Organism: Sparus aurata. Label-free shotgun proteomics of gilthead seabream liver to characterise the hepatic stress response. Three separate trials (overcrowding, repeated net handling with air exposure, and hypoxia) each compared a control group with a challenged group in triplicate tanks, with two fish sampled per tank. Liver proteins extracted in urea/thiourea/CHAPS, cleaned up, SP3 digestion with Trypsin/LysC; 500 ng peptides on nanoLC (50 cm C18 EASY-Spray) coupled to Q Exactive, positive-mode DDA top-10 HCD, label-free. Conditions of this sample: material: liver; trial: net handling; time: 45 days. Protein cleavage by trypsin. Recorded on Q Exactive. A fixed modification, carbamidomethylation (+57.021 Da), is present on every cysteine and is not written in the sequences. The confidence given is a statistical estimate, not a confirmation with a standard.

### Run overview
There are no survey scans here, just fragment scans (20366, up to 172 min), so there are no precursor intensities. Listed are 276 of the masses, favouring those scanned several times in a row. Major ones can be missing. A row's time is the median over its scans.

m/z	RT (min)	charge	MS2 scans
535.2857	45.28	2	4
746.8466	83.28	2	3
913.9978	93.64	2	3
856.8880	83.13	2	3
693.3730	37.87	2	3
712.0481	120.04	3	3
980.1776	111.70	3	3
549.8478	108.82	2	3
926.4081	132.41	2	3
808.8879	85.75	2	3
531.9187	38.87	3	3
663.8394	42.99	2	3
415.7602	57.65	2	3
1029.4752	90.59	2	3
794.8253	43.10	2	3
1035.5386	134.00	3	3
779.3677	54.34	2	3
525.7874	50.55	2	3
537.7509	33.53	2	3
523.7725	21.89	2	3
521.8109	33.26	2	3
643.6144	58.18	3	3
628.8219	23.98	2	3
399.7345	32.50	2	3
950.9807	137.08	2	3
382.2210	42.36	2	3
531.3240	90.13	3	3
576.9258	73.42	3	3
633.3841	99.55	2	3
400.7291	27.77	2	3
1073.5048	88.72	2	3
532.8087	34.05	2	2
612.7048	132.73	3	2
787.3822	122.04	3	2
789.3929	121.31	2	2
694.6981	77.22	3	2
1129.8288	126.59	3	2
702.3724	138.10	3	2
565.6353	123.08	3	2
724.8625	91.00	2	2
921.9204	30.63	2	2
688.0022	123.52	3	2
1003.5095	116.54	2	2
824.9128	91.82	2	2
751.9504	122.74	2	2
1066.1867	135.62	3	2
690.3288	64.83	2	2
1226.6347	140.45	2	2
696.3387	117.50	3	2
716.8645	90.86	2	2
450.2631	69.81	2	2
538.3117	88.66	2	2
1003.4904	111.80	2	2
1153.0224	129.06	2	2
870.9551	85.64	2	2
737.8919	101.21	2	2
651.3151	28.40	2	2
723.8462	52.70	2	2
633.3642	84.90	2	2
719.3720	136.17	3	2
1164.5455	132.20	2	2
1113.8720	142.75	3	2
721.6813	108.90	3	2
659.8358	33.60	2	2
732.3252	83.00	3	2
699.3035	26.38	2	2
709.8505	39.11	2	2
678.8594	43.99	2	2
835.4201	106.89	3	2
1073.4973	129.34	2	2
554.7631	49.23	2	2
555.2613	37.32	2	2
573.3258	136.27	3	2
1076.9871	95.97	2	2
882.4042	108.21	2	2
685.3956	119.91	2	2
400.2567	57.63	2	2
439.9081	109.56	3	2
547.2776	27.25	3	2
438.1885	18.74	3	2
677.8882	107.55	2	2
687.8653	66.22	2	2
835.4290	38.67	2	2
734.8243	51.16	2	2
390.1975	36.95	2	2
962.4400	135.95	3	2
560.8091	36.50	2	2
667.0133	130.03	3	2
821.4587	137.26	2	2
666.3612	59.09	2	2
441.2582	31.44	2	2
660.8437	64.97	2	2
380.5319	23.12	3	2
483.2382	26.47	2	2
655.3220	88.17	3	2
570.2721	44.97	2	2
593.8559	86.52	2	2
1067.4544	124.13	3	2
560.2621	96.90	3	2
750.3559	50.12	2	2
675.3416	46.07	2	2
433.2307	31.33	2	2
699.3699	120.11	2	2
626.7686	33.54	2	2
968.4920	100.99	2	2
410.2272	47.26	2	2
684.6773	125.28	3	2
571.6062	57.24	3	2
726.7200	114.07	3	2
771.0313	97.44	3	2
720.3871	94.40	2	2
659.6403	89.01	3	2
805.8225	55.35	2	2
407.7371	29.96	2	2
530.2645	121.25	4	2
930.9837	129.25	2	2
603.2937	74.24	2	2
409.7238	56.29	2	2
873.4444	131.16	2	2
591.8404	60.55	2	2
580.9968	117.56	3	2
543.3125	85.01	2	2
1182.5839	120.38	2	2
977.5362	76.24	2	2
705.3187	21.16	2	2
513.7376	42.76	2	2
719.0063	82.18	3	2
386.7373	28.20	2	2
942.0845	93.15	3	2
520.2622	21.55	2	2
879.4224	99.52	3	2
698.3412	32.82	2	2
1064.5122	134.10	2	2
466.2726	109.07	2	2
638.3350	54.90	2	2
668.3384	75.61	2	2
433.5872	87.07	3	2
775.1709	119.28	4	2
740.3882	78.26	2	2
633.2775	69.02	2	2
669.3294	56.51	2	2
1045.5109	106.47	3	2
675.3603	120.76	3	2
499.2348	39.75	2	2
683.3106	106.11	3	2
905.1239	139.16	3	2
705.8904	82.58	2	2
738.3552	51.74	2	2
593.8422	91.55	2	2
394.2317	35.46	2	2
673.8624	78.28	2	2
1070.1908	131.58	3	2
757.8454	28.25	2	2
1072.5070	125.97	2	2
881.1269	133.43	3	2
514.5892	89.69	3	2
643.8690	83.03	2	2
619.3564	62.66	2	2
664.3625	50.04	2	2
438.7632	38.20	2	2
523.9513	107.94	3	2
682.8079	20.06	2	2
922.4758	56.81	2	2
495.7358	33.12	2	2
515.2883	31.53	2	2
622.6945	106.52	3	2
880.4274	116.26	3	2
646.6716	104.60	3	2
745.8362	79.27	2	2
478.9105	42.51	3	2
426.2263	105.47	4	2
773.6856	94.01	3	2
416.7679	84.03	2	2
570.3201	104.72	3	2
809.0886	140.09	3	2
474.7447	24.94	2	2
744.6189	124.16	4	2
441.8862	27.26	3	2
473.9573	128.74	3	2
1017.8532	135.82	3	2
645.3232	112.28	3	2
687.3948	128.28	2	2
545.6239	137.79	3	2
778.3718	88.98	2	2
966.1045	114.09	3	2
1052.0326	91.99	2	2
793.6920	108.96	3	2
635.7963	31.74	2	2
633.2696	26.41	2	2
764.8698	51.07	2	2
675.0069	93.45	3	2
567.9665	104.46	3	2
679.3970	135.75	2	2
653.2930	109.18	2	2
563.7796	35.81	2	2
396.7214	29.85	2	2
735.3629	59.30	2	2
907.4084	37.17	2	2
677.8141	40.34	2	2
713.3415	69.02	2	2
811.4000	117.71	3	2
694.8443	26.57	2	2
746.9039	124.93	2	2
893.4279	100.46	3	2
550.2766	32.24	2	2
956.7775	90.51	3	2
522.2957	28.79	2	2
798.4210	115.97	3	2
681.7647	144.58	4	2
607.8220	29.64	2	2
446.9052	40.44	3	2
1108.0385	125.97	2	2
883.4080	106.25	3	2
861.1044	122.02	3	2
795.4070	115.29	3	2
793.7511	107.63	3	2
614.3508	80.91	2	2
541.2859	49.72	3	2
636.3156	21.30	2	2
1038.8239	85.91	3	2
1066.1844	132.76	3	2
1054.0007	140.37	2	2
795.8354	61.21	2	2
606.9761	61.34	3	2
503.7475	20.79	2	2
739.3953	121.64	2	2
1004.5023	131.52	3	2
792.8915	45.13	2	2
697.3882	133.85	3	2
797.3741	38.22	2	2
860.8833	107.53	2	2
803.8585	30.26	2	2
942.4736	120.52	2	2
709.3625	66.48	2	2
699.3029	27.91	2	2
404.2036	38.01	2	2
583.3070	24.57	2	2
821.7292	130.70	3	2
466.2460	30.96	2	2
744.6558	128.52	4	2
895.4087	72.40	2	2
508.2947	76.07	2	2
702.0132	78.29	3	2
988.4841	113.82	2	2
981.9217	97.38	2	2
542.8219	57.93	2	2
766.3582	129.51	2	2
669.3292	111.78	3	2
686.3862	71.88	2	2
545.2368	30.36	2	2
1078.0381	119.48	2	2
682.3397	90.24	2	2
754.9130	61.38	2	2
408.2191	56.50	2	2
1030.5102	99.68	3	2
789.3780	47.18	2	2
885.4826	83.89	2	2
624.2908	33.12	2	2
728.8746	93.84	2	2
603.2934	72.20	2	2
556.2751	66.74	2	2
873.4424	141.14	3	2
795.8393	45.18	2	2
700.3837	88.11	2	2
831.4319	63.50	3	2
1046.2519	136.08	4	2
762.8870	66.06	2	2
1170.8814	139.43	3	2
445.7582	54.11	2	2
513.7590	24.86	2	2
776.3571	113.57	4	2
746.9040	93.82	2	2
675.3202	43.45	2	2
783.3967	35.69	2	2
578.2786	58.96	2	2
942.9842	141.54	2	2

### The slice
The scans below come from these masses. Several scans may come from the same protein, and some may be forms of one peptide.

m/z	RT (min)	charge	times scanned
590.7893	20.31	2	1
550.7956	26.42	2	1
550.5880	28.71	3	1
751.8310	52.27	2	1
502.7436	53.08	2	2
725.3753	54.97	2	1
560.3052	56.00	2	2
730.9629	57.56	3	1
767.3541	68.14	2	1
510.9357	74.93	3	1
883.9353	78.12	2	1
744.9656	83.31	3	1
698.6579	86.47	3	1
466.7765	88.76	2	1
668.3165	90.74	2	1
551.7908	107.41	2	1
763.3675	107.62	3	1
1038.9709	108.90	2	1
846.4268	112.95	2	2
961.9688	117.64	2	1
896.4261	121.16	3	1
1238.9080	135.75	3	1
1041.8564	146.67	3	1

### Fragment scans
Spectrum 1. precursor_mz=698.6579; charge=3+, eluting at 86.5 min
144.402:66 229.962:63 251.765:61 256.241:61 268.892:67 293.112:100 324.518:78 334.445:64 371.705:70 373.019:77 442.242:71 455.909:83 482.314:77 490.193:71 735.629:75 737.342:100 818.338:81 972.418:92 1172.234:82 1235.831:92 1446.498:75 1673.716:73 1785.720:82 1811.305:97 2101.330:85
What each peak is: 490.193 [b4-18]; 737.342 [y13^2+]; 818.338 [y7-17]; 972.418 [y8]
Suggested sequence: QSYELPGVTFHQGDLCDK
How sure: 60%
Also possible: none in contention

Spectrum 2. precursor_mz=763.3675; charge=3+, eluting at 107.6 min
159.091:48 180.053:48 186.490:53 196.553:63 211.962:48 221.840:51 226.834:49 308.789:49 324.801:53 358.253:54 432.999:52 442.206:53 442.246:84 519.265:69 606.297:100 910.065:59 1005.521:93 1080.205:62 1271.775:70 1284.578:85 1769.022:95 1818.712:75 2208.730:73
What each peak is: no assignments
Suggested sequence: not identified

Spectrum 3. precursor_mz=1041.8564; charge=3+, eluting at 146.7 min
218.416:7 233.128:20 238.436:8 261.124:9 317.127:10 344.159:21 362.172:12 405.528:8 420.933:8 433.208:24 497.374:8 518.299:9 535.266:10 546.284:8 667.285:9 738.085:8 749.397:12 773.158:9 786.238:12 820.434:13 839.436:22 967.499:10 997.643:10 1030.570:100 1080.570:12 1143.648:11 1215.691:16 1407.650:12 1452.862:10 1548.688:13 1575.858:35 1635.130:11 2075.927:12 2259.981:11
What each peak is: 317.127 [int VCG]; 344.159 [int PYT-18]; 362.172 [int PYT]; 433.208 [int PYTA]; 535.266 [y4]; 749.397 [y6]; 820.434 [y7]; 1030.570 [y9]; 1143.648 [y10]; 1548.688 [b14]; 1575.858 [y14]
Suggested sequence: VQEEGLQFDSVCGVPYTALPLATIICSR
How sure: 60%
Also possible: none in contention

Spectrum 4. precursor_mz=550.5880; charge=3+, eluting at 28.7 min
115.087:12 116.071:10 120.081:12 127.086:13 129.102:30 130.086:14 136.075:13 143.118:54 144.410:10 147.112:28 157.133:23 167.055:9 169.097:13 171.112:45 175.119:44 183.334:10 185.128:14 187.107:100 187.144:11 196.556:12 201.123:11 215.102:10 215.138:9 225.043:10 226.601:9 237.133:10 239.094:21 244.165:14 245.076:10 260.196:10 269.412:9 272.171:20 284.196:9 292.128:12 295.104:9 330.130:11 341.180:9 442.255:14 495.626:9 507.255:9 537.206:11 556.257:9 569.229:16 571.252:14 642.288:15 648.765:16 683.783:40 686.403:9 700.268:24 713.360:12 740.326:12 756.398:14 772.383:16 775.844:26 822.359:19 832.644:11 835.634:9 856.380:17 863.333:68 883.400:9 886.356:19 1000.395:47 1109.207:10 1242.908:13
What each peak is: 136.075 [imm. Y]; 143.118 [a2]; 171.112 [b2]; 175.119 [y1]; 284.196 [b3]; 537.206 [y4]; 569.229 [y8^2+]; 683.783 [y11^2+]; 700.268 [y5]; 740.326 [y12^2+]; 775.844 [y13^2+]; 863.333 [y6]; 1000.395 [y7]
Suggested sequence: VALAGTHHYYSCDR
How sure: 99%
Also possible: none in contention

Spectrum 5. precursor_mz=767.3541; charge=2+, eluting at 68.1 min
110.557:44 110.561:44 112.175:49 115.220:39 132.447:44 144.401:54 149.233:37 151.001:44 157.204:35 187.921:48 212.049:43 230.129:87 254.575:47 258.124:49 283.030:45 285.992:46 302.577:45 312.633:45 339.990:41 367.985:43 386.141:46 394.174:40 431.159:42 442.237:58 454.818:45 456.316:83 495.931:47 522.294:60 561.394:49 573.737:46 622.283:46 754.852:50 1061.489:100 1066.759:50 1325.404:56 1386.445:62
What each peak is: 230.129 [a2]; 258.124 [b2]; 394.174 [y3]; 622.283 [y5]; 1061.489 [y9]
Suggested sequence: WATNPDNLVESCK
How sure: 90%
Also possible: none in contention

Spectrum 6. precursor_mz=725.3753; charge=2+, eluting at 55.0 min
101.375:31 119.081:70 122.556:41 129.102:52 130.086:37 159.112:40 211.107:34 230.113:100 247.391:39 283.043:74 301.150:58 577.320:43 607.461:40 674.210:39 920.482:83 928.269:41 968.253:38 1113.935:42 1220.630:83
What each peak is: 129.102 [y1-18]; 130.086 [y1-17]; 230.113 [b2]; 301.150 [b3]; 577.320 [y5]; 920.482 [y8]; 1220.630 [y11]
Suggested sequence: TQATQTLETTLDK
How sure: 90%
Also possible: none in contention

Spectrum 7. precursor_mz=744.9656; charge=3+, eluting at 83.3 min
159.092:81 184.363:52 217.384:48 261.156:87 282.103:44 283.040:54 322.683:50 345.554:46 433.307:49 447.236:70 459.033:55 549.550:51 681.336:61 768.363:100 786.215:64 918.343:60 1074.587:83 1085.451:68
What each peak is: 159.092 [imm. W]; 261.156 [y2]; 447.236 [y3]; 681.336 [y5]; 768.363 [y6]; 918.343 [b7]; 1085.451 [y9]
Suggested sequence: (+42.01)-TTEYHDETEDDSSSFWNK
How sure: 90%
Also possible: none in contention

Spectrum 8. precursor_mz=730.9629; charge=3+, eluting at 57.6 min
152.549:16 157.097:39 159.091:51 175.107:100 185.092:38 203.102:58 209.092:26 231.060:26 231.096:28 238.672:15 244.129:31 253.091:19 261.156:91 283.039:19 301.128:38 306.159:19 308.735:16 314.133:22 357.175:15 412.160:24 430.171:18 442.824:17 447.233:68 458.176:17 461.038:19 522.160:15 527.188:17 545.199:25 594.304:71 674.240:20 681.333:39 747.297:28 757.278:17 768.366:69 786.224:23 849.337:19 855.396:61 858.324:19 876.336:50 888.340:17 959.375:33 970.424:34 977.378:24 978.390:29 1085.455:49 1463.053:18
Against scan 7, this peptide measures about 42.01 Da lighter. The peaks in common include scan 7's y2, y3, y5, y6 and y9. Shifted by that mass: that scan's b7 to 876.336.
What each peak is: 159.091 [imm. W]; 175.107 [a2]; 185.092 [b2-18]; 203.102 [b2]; 231.060 [int DD]; 231.096 [int TE]; 244.129 [y2-17]; 253.091 [int HD]; 261.156 [y2]; 301.128 [int YH]; 314.133 [b3-18]; 412.160 [int EYH-18]; 430.171 [int EYH]; 447.233 [y3]; 545.199 [int EYHD]; 594.304 [y4]; 681.333 [y5]; 747.297 [b6]; 768.366 [y6]; 855.396 [y7]; 858.324 [b7-18]; 876.336 [b7]; 959.375 [b8-18]; 970.424 [y8]; 977.378 [b8]; 978.390 [b8 iso1]; 1085.455 [y9]
Suggested sequence: TTEYHDETEDDSSSFWNK
How sure: 99%
Also possible: none in contention

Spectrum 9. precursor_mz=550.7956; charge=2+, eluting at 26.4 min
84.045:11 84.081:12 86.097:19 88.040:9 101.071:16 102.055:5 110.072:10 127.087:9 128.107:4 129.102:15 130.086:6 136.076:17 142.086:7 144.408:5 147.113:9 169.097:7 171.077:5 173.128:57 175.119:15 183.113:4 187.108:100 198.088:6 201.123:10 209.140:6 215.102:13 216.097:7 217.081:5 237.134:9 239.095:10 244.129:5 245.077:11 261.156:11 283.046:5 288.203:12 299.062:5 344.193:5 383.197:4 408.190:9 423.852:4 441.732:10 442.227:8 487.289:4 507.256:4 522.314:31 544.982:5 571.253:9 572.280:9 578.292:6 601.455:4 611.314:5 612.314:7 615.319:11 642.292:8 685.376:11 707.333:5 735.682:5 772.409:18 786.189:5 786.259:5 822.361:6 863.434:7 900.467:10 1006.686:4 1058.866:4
What each peak is: 84.045 [imm. Q-17]; 86.097 [imm. L/I]; 101.071 [imm. Q]; 110.072 [imm. H]; 136.076 [imm. Y]; 173.128 [a2]; 175.119 [y1]; 183.113 [b2-18]; 201.123 [b2]; 288.203 [y2]; 441.732 [y7-18^2+]; 442.227 [y7-17^2+]; 522.314 [y4]; 685.376 [y5]; 772.409 [y6]; 900.467 [y7]
Suggested sequence: TVQSYPHLR
How sure: 99%
Also possible: none in contention

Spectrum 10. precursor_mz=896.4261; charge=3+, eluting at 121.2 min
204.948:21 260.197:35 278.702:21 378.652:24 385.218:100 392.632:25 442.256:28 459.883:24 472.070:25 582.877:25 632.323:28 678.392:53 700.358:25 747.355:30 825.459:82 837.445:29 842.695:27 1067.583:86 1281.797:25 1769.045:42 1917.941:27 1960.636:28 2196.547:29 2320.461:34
What each peak is: 260.197 [y2]; 385.218 [b3]; 632.323 [y6]; 678.392 [b6]; 747.355 [y7]; 825.459 [b7]; 1067.583 [b9]
Suggested sequence: RLDPPVFIEPLEDCCVDEGADIK
How sure: 90%
Also possible: none in contention

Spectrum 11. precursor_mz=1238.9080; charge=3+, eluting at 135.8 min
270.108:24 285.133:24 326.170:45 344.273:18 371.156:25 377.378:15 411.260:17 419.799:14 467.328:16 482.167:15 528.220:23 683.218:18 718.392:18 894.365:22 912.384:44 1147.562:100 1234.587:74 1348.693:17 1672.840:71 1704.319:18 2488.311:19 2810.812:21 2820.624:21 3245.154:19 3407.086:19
What each peak is: 270.108 [int GPD]; 285.133 [b2]; 326.170 [int PDI]; 371.156 [int DPAS]; 411.260 [int LLSP]; 528.220 [b4]; 718.392 [y6]; 912.384 [b8]; 1147.562 [y10]; 1234.587 [y11]; 1672.840 [y15]
Suggested sequence: FHQDPASEPDSQGYTGPDIPDLLSPMNSAQCLVK
How sure: 60%
Also possible: none in contention

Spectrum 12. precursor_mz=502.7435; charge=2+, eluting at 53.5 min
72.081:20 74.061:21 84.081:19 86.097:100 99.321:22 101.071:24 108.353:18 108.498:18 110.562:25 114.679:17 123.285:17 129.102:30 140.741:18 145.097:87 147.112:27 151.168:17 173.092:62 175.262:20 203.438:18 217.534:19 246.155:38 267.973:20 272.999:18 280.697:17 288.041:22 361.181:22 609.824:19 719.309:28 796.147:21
What each peak is: 74.061 [a1]; 86.097 [imm. L/I]; 145.097 [a2]; 173.092 [b2]; 246.155 [y2]; 361.181 [y3]; 719.309 [y6]
Suggested sequence: TALGWDDAR
How sure: 98%
Also possible: none in contention

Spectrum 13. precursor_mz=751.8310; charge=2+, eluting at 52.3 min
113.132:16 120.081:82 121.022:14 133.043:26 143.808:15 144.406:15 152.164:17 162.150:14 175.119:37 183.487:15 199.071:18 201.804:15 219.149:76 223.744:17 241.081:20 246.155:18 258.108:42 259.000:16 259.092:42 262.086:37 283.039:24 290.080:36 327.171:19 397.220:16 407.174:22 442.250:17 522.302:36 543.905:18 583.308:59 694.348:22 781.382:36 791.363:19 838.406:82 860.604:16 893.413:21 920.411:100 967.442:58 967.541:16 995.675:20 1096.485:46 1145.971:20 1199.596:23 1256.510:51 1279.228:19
What each peak is: 120.081 [imm. F]; 133.043 [imm. C(cam)]; 175.119 [y1]; 219.149 [a2]; 241.081 [int EE-18]; 246.155 [y2]; 259.092 [int EE]; 262.086 [int CE-28]; 290.080 [int CE]; 407.174 [b3]; 522.302 [y4]; 694.348 [y6]; 781.382 [y7]; 838.406 [y8]; 967.442 [y9]; 1096.485 [y10]; 1256.510 [y11]
Suggested sequence: FVCEEGSGDYIAR
How sure: 99%
Also possible: none in contention

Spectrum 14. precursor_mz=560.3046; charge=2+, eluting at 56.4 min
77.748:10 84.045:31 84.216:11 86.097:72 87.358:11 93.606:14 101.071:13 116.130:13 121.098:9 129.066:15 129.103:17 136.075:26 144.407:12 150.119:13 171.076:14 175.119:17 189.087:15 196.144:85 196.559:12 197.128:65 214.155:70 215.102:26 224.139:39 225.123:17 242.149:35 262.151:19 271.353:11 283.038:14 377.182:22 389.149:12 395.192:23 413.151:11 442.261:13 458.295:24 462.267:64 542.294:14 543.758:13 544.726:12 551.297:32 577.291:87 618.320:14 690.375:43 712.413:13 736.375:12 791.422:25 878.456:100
What each peak is: 84.045 [imm. Q-17]; 86.097 [imm. L/I]; 101.071 [a1]; 171.076 [int ST-18]; 175.119 [y1]; 189.087 [int ST]; 214.155 [a2]; 224.139 [b2-18]; 225.123 [b2-17]; 242.149 [b2]; 262.151 [y2]; 462.267 [y4]; 551.297 [precursor-18^2+]; 577.291 [y5]; 690.375 [y6]; 791.422 [y7]; 878.456 [y8]
Suggested sequence: QLSTLDSLSR
How sure: 99%
Also possible: none in contention

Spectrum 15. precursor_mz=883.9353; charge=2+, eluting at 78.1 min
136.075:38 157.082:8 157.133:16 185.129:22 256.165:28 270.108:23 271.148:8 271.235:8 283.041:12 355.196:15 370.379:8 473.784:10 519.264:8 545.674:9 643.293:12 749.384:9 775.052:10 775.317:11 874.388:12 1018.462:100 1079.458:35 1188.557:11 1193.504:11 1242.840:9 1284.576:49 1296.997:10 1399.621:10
What each peak is: 136.075 [imm. Y]; 157.133 [a2]; 185.129 [b2]; 256.165 [b3]; 775.317 [y5]; 874.388 [y6]; 1284.576 [y10]
Suggested sequence: AIAINPQNAVYYCNR
How sure: 90%
Also possible: none in contention

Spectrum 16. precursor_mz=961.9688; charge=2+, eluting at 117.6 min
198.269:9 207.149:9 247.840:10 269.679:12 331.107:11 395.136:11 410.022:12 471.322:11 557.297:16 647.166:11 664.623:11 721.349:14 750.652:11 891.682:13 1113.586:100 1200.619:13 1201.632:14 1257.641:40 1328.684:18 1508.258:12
What each peak is: 395.136 [int CSF]; 557.297 [y9^2+]; 721.349 [y5]; 1113.586 [y9]; 1200.619 [y10]; 1201.632 [y10 iso1]; 1257.641 [y11]; 1328.684 [y12]
Suggested sequence: VTCSFAGSPPVVSCWIR
How sure: 90%
Also possible: none in contention

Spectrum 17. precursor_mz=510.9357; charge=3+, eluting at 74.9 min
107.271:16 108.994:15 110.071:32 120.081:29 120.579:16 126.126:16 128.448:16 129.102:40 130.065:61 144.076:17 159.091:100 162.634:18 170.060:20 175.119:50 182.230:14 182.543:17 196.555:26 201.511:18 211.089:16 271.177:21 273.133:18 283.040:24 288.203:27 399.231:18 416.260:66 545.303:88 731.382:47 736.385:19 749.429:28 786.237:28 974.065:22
What each peak is: 159.091 [imm. W]; 175.119 [y1]; 271.177 [y2-17]; 288.203 [y2]; 399.231 [y3-17]; 416.260 [y3]; 545.303 [y4]; 731.382 [y5]
Suggested sequence: KDELVTNWEQIR
How sure: 90%
Also possible: none in contention

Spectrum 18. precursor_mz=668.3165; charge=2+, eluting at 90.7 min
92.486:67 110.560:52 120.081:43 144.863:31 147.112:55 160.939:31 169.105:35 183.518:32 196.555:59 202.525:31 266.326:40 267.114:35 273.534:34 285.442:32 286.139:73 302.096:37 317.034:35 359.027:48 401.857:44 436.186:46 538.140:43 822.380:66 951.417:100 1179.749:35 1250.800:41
What each peak is: 147.112 [y1]; 286.139 [b3]; 436.186 [y3]; 822.380 [y6]; 951.417 [y7]
Suggested sequence: ADVVESWICEK
How sure: 99%
Also possible: none in contention

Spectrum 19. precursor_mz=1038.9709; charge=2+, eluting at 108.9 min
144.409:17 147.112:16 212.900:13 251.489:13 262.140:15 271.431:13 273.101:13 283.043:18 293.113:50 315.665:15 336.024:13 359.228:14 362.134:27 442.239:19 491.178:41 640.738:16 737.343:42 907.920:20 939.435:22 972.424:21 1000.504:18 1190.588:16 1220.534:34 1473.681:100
What each peak is: 147.112 [y1]; 262.140 [y2]; 293.113 [int YE]; 362.134 [b3]; 491.178 [b4]; 737.343 [y13^2+]; 972.424 [y8]; 1220.534 [y10]; 1473.681 [y13]
Suggested sequence: (-17.03)-QSYELPGVTFHQGDLCDK
How sure: 90%
Also possible: none in contention

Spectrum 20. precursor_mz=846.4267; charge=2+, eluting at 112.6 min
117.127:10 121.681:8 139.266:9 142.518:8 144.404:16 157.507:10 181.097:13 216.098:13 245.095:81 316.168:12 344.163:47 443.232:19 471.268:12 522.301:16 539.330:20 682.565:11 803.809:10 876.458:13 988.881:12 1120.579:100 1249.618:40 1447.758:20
What each peak is: no assignments
Suggested sequence: no confident match

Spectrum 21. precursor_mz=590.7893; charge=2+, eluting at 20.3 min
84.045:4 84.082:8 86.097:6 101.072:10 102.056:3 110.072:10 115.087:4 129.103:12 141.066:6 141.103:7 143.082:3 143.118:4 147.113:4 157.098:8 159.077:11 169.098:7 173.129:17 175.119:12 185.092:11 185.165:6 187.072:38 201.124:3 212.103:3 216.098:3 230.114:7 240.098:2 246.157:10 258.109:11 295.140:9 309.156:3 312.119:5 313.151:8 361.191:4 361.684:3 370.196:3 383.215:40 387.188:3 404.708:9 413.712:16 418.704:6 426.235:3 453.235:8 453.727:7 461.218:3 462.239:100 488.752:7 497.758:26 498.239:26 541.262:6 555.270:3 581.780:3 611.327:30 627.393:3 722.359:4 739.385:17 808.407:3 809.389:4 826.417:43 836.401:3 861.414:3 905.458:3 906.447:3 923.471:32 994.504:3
What each peak is: 84.045 [imm. Q-17]; 86.097 [imm. L/I]; 101.072 [imm. Q]; 110.072 [imm. H]; 141.103 [int AP-28]; 157.098 [int PS-28]; 159.077 [a2]; 169.098 [int AP]; 175.119 [y1]; 185.092 [int PS]; 187.072 [b2]; 216.098 [int SQ]; 230.114 [a3]; 240.098 [b3-18]; 246.157 [y2]; 258.109 [b3]; 295.140 [int PSQ-18]; 313.151 [int PSQ]; 361.191 [y6-18^2+]; 361.684 [y6-17^2+]; 370.196 [y6^2+]; 383.215 [y3]; 404.708 [y7-18^2+]; 413.712 [y7^2+]; 426.235 [int PSQL]; 453.235 [y8-18^2+]; 453.727 [y8-17^2+]; 462.239 [y8^2+]; 488.752 [y9-18^2+]; 497.758 [y9^2+]; 498.239 [y4]; 541.262 [int PSQLD]; 555.270 [y10^2+]; 581.780 [precursor-18^2+]; 611.327 [y5]; 722.359 [y6-17]; 739.385 [y6]; 808.407 [y7-18]; 809.389 [y7-17]; 826.417 [y7]; 905.458 [y8-18]; 906.447 [y8-17]; 923.471 [y8]; 994.504 [y9]
Suggested sequence: ADAPSQLDHAR
How sure: 99%
Also possible: none in contention

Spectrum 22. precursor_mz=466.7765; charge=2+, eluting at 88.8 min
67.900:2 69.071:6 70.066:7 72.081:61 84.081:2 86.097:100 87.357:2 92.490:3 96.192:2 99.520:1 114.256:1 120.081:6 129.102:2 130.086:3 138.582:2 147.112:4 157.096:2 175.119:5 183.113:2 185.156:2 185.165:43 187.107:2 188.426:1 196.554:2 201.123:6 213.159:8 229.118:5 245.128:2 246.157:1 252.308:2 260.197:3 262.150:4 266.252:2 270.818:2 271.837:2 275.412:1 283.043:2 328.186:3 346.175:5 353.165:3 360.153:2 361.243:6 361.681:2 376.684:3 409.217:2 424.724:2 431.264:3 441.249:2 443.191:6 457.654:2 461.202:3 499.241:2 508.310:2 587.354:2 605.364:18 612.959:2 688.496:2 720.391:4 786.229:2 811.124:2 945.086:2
What each peak is: 70.066 [imm. P]; 72.081 [imm. V]; 84.081 [imm. K-17]; 86.097 [imm. L/I]; 120.081 [imm. F]; 129.102 [y1-18]; 130.086 [y1-17]; 147.112 [y1]; 185.165 [a2]; 201.123 [int ID-28]; 213.159 [b2]; 229.118 [int ID]; 245.128 [int PF]; 260.197 [y2]; 328.186 [b3]; 346.175 [int PFT]; 360.153 [int DPF]; 361.243 [y3]; 461.202 [int DPFT]; 508.310 [y4]; 587.354 [y5-18]; 605.364 [y5]; 720.391 [y6]
Suggested sequence: VIDPFTIK
How sure: 90%
Also possible: none in contention

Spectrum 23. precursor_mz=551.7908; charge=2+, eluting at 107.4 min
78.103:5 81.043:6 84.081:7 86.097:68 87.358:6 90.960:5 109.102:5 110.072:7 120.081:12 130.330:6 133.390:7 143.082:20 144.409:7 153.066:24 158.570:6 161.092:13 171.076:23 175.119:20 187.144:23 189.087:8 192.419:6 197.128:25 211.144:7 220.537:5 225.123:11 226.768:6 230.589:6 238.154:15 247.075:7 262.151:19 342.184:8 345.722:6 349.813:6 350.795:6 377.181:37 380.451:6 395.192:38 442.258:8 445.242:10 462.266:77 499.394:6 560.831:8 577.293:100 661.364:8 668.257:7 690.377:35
Relative to scan 14, the neutral mass is about 17.03 Da lighter. The peaks in common include that scan's y1, y2, y4, y5 and y6. Shifted by that mass: scan 14's b2 to 225.123.
What each peak is: 86.097 [imm. L/I]; 161.092 [int ST-28]; 171.076 [int ST-18]; 175.119 [y1]; 189.087 [int ST]; 197.128 [a2]; 225.123 [b2]; 262.151 [y2]; 395.192 [b4-18]; 445.242 [y4-17]; 462.266 [y4]; 577.293 [y5]; 690.377 [y6]
Suggested sequence: (-17.03)-QLSTLDSLSR
How sure: 99%
Also possible: none in contention

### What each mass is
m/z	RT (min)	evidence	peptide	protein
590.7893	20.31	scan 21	ADAPSQLDHAR	apoa1
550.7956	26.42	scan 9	TVQSYPHLR	NSDHL
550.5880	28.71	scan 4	VALAGTHHYYSCDR	NSDHL
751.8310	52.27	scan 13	FVCEEGSGDYIAR	os9
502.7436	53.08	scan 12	TALGWDDAR	CLEC10A
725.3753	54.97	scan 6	TQATQTLETTLDK	os9
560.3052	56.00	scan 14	QLSTLDSLSR	CLEC10A
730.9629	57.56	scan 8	TTEYHDETEDDSSSFWNK	CLEC10A
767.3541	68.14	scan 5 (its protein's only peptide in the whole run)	WATNPDNLVESCK	sypl2a (rests on one peptide)
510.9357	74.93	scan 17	KDELVTNWEQIR	SPTAN1
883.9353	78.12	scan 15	AIAINPQNAVYYCNR	SGTA
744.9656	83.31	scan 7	(+42.01)-TTEYHDETEDDSSSFWNK	CLEC10A
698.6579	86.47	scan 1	QSYELPGVTFHQGDLCDK (uncertain)	NSDHL, if the peptide is right
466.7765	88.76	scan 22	VIDPFTIK	-
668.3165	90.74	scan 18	ADVVESWICEK	SPTAN1
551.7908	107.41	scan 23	(-17.03)-QLSTLDSLSR	CLEC10A
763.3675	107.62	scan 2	not assigned	-
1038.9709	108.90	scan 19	(-17.03)-QSYELPGVTFHQGDLCDK	NSDHL
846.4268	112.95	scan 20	not assigned	-
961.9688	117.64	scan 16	VTCSFAGSPPVVSCWIR	mylk5
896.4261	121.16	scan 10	RLDPPVFIEPLEDCCVDEGADIK	mylk5
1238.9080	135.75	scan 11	FHQDPASEPDSQGYTGPDIPDLLSPMNSAQCLVK (uncertain)	os9, if the peptide is right
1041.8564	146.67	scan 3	VQEEGLQFDSVCGVPYTALPLATIICSR (uncertain)	UMPS, if the peptide is right

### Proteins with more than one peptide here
- Scans 4, 9 and 19: 3 peptides of Sterol-4-alpha-carboxylate 3-dehydrogenase, decarboxylating (NSDHL, A0A671VV79). These scans cover residues 43-60, 301-314 and 334-342 of its 345 residues. Scan 1 may belong here too.
- Scans 6 and 13: 2 peptides of Endoplasmic reticulum lectin (os9, A0A671TF49). These scans cover residues 227-239 and 517-529 of its 703 residues. Scan 11 may belong here too.
- Scans 7, 8, 12, 14 and 23: 3 peptides of C-type lectin domain family 10 member A (CLEC10A, A0A0E3EKP6). These scans cover residues 2-19, 114-123 and 163-171 of its 308 residues.
- Scans 10 and 16: 2 peptides of Myosin, light chain kinase 5 (mylk5, A0A671XSJ6). These scans cover residues 51-73 and 237-253 of its 869 residues.
- Scans 17 and 18: 2 peptides of Spectrin alpha chain, non-erythrocytic 1 (SPTAN1, A0A671Y1M2). These scans cover residues 336-347 and 1973-1983 of its 2481 residues.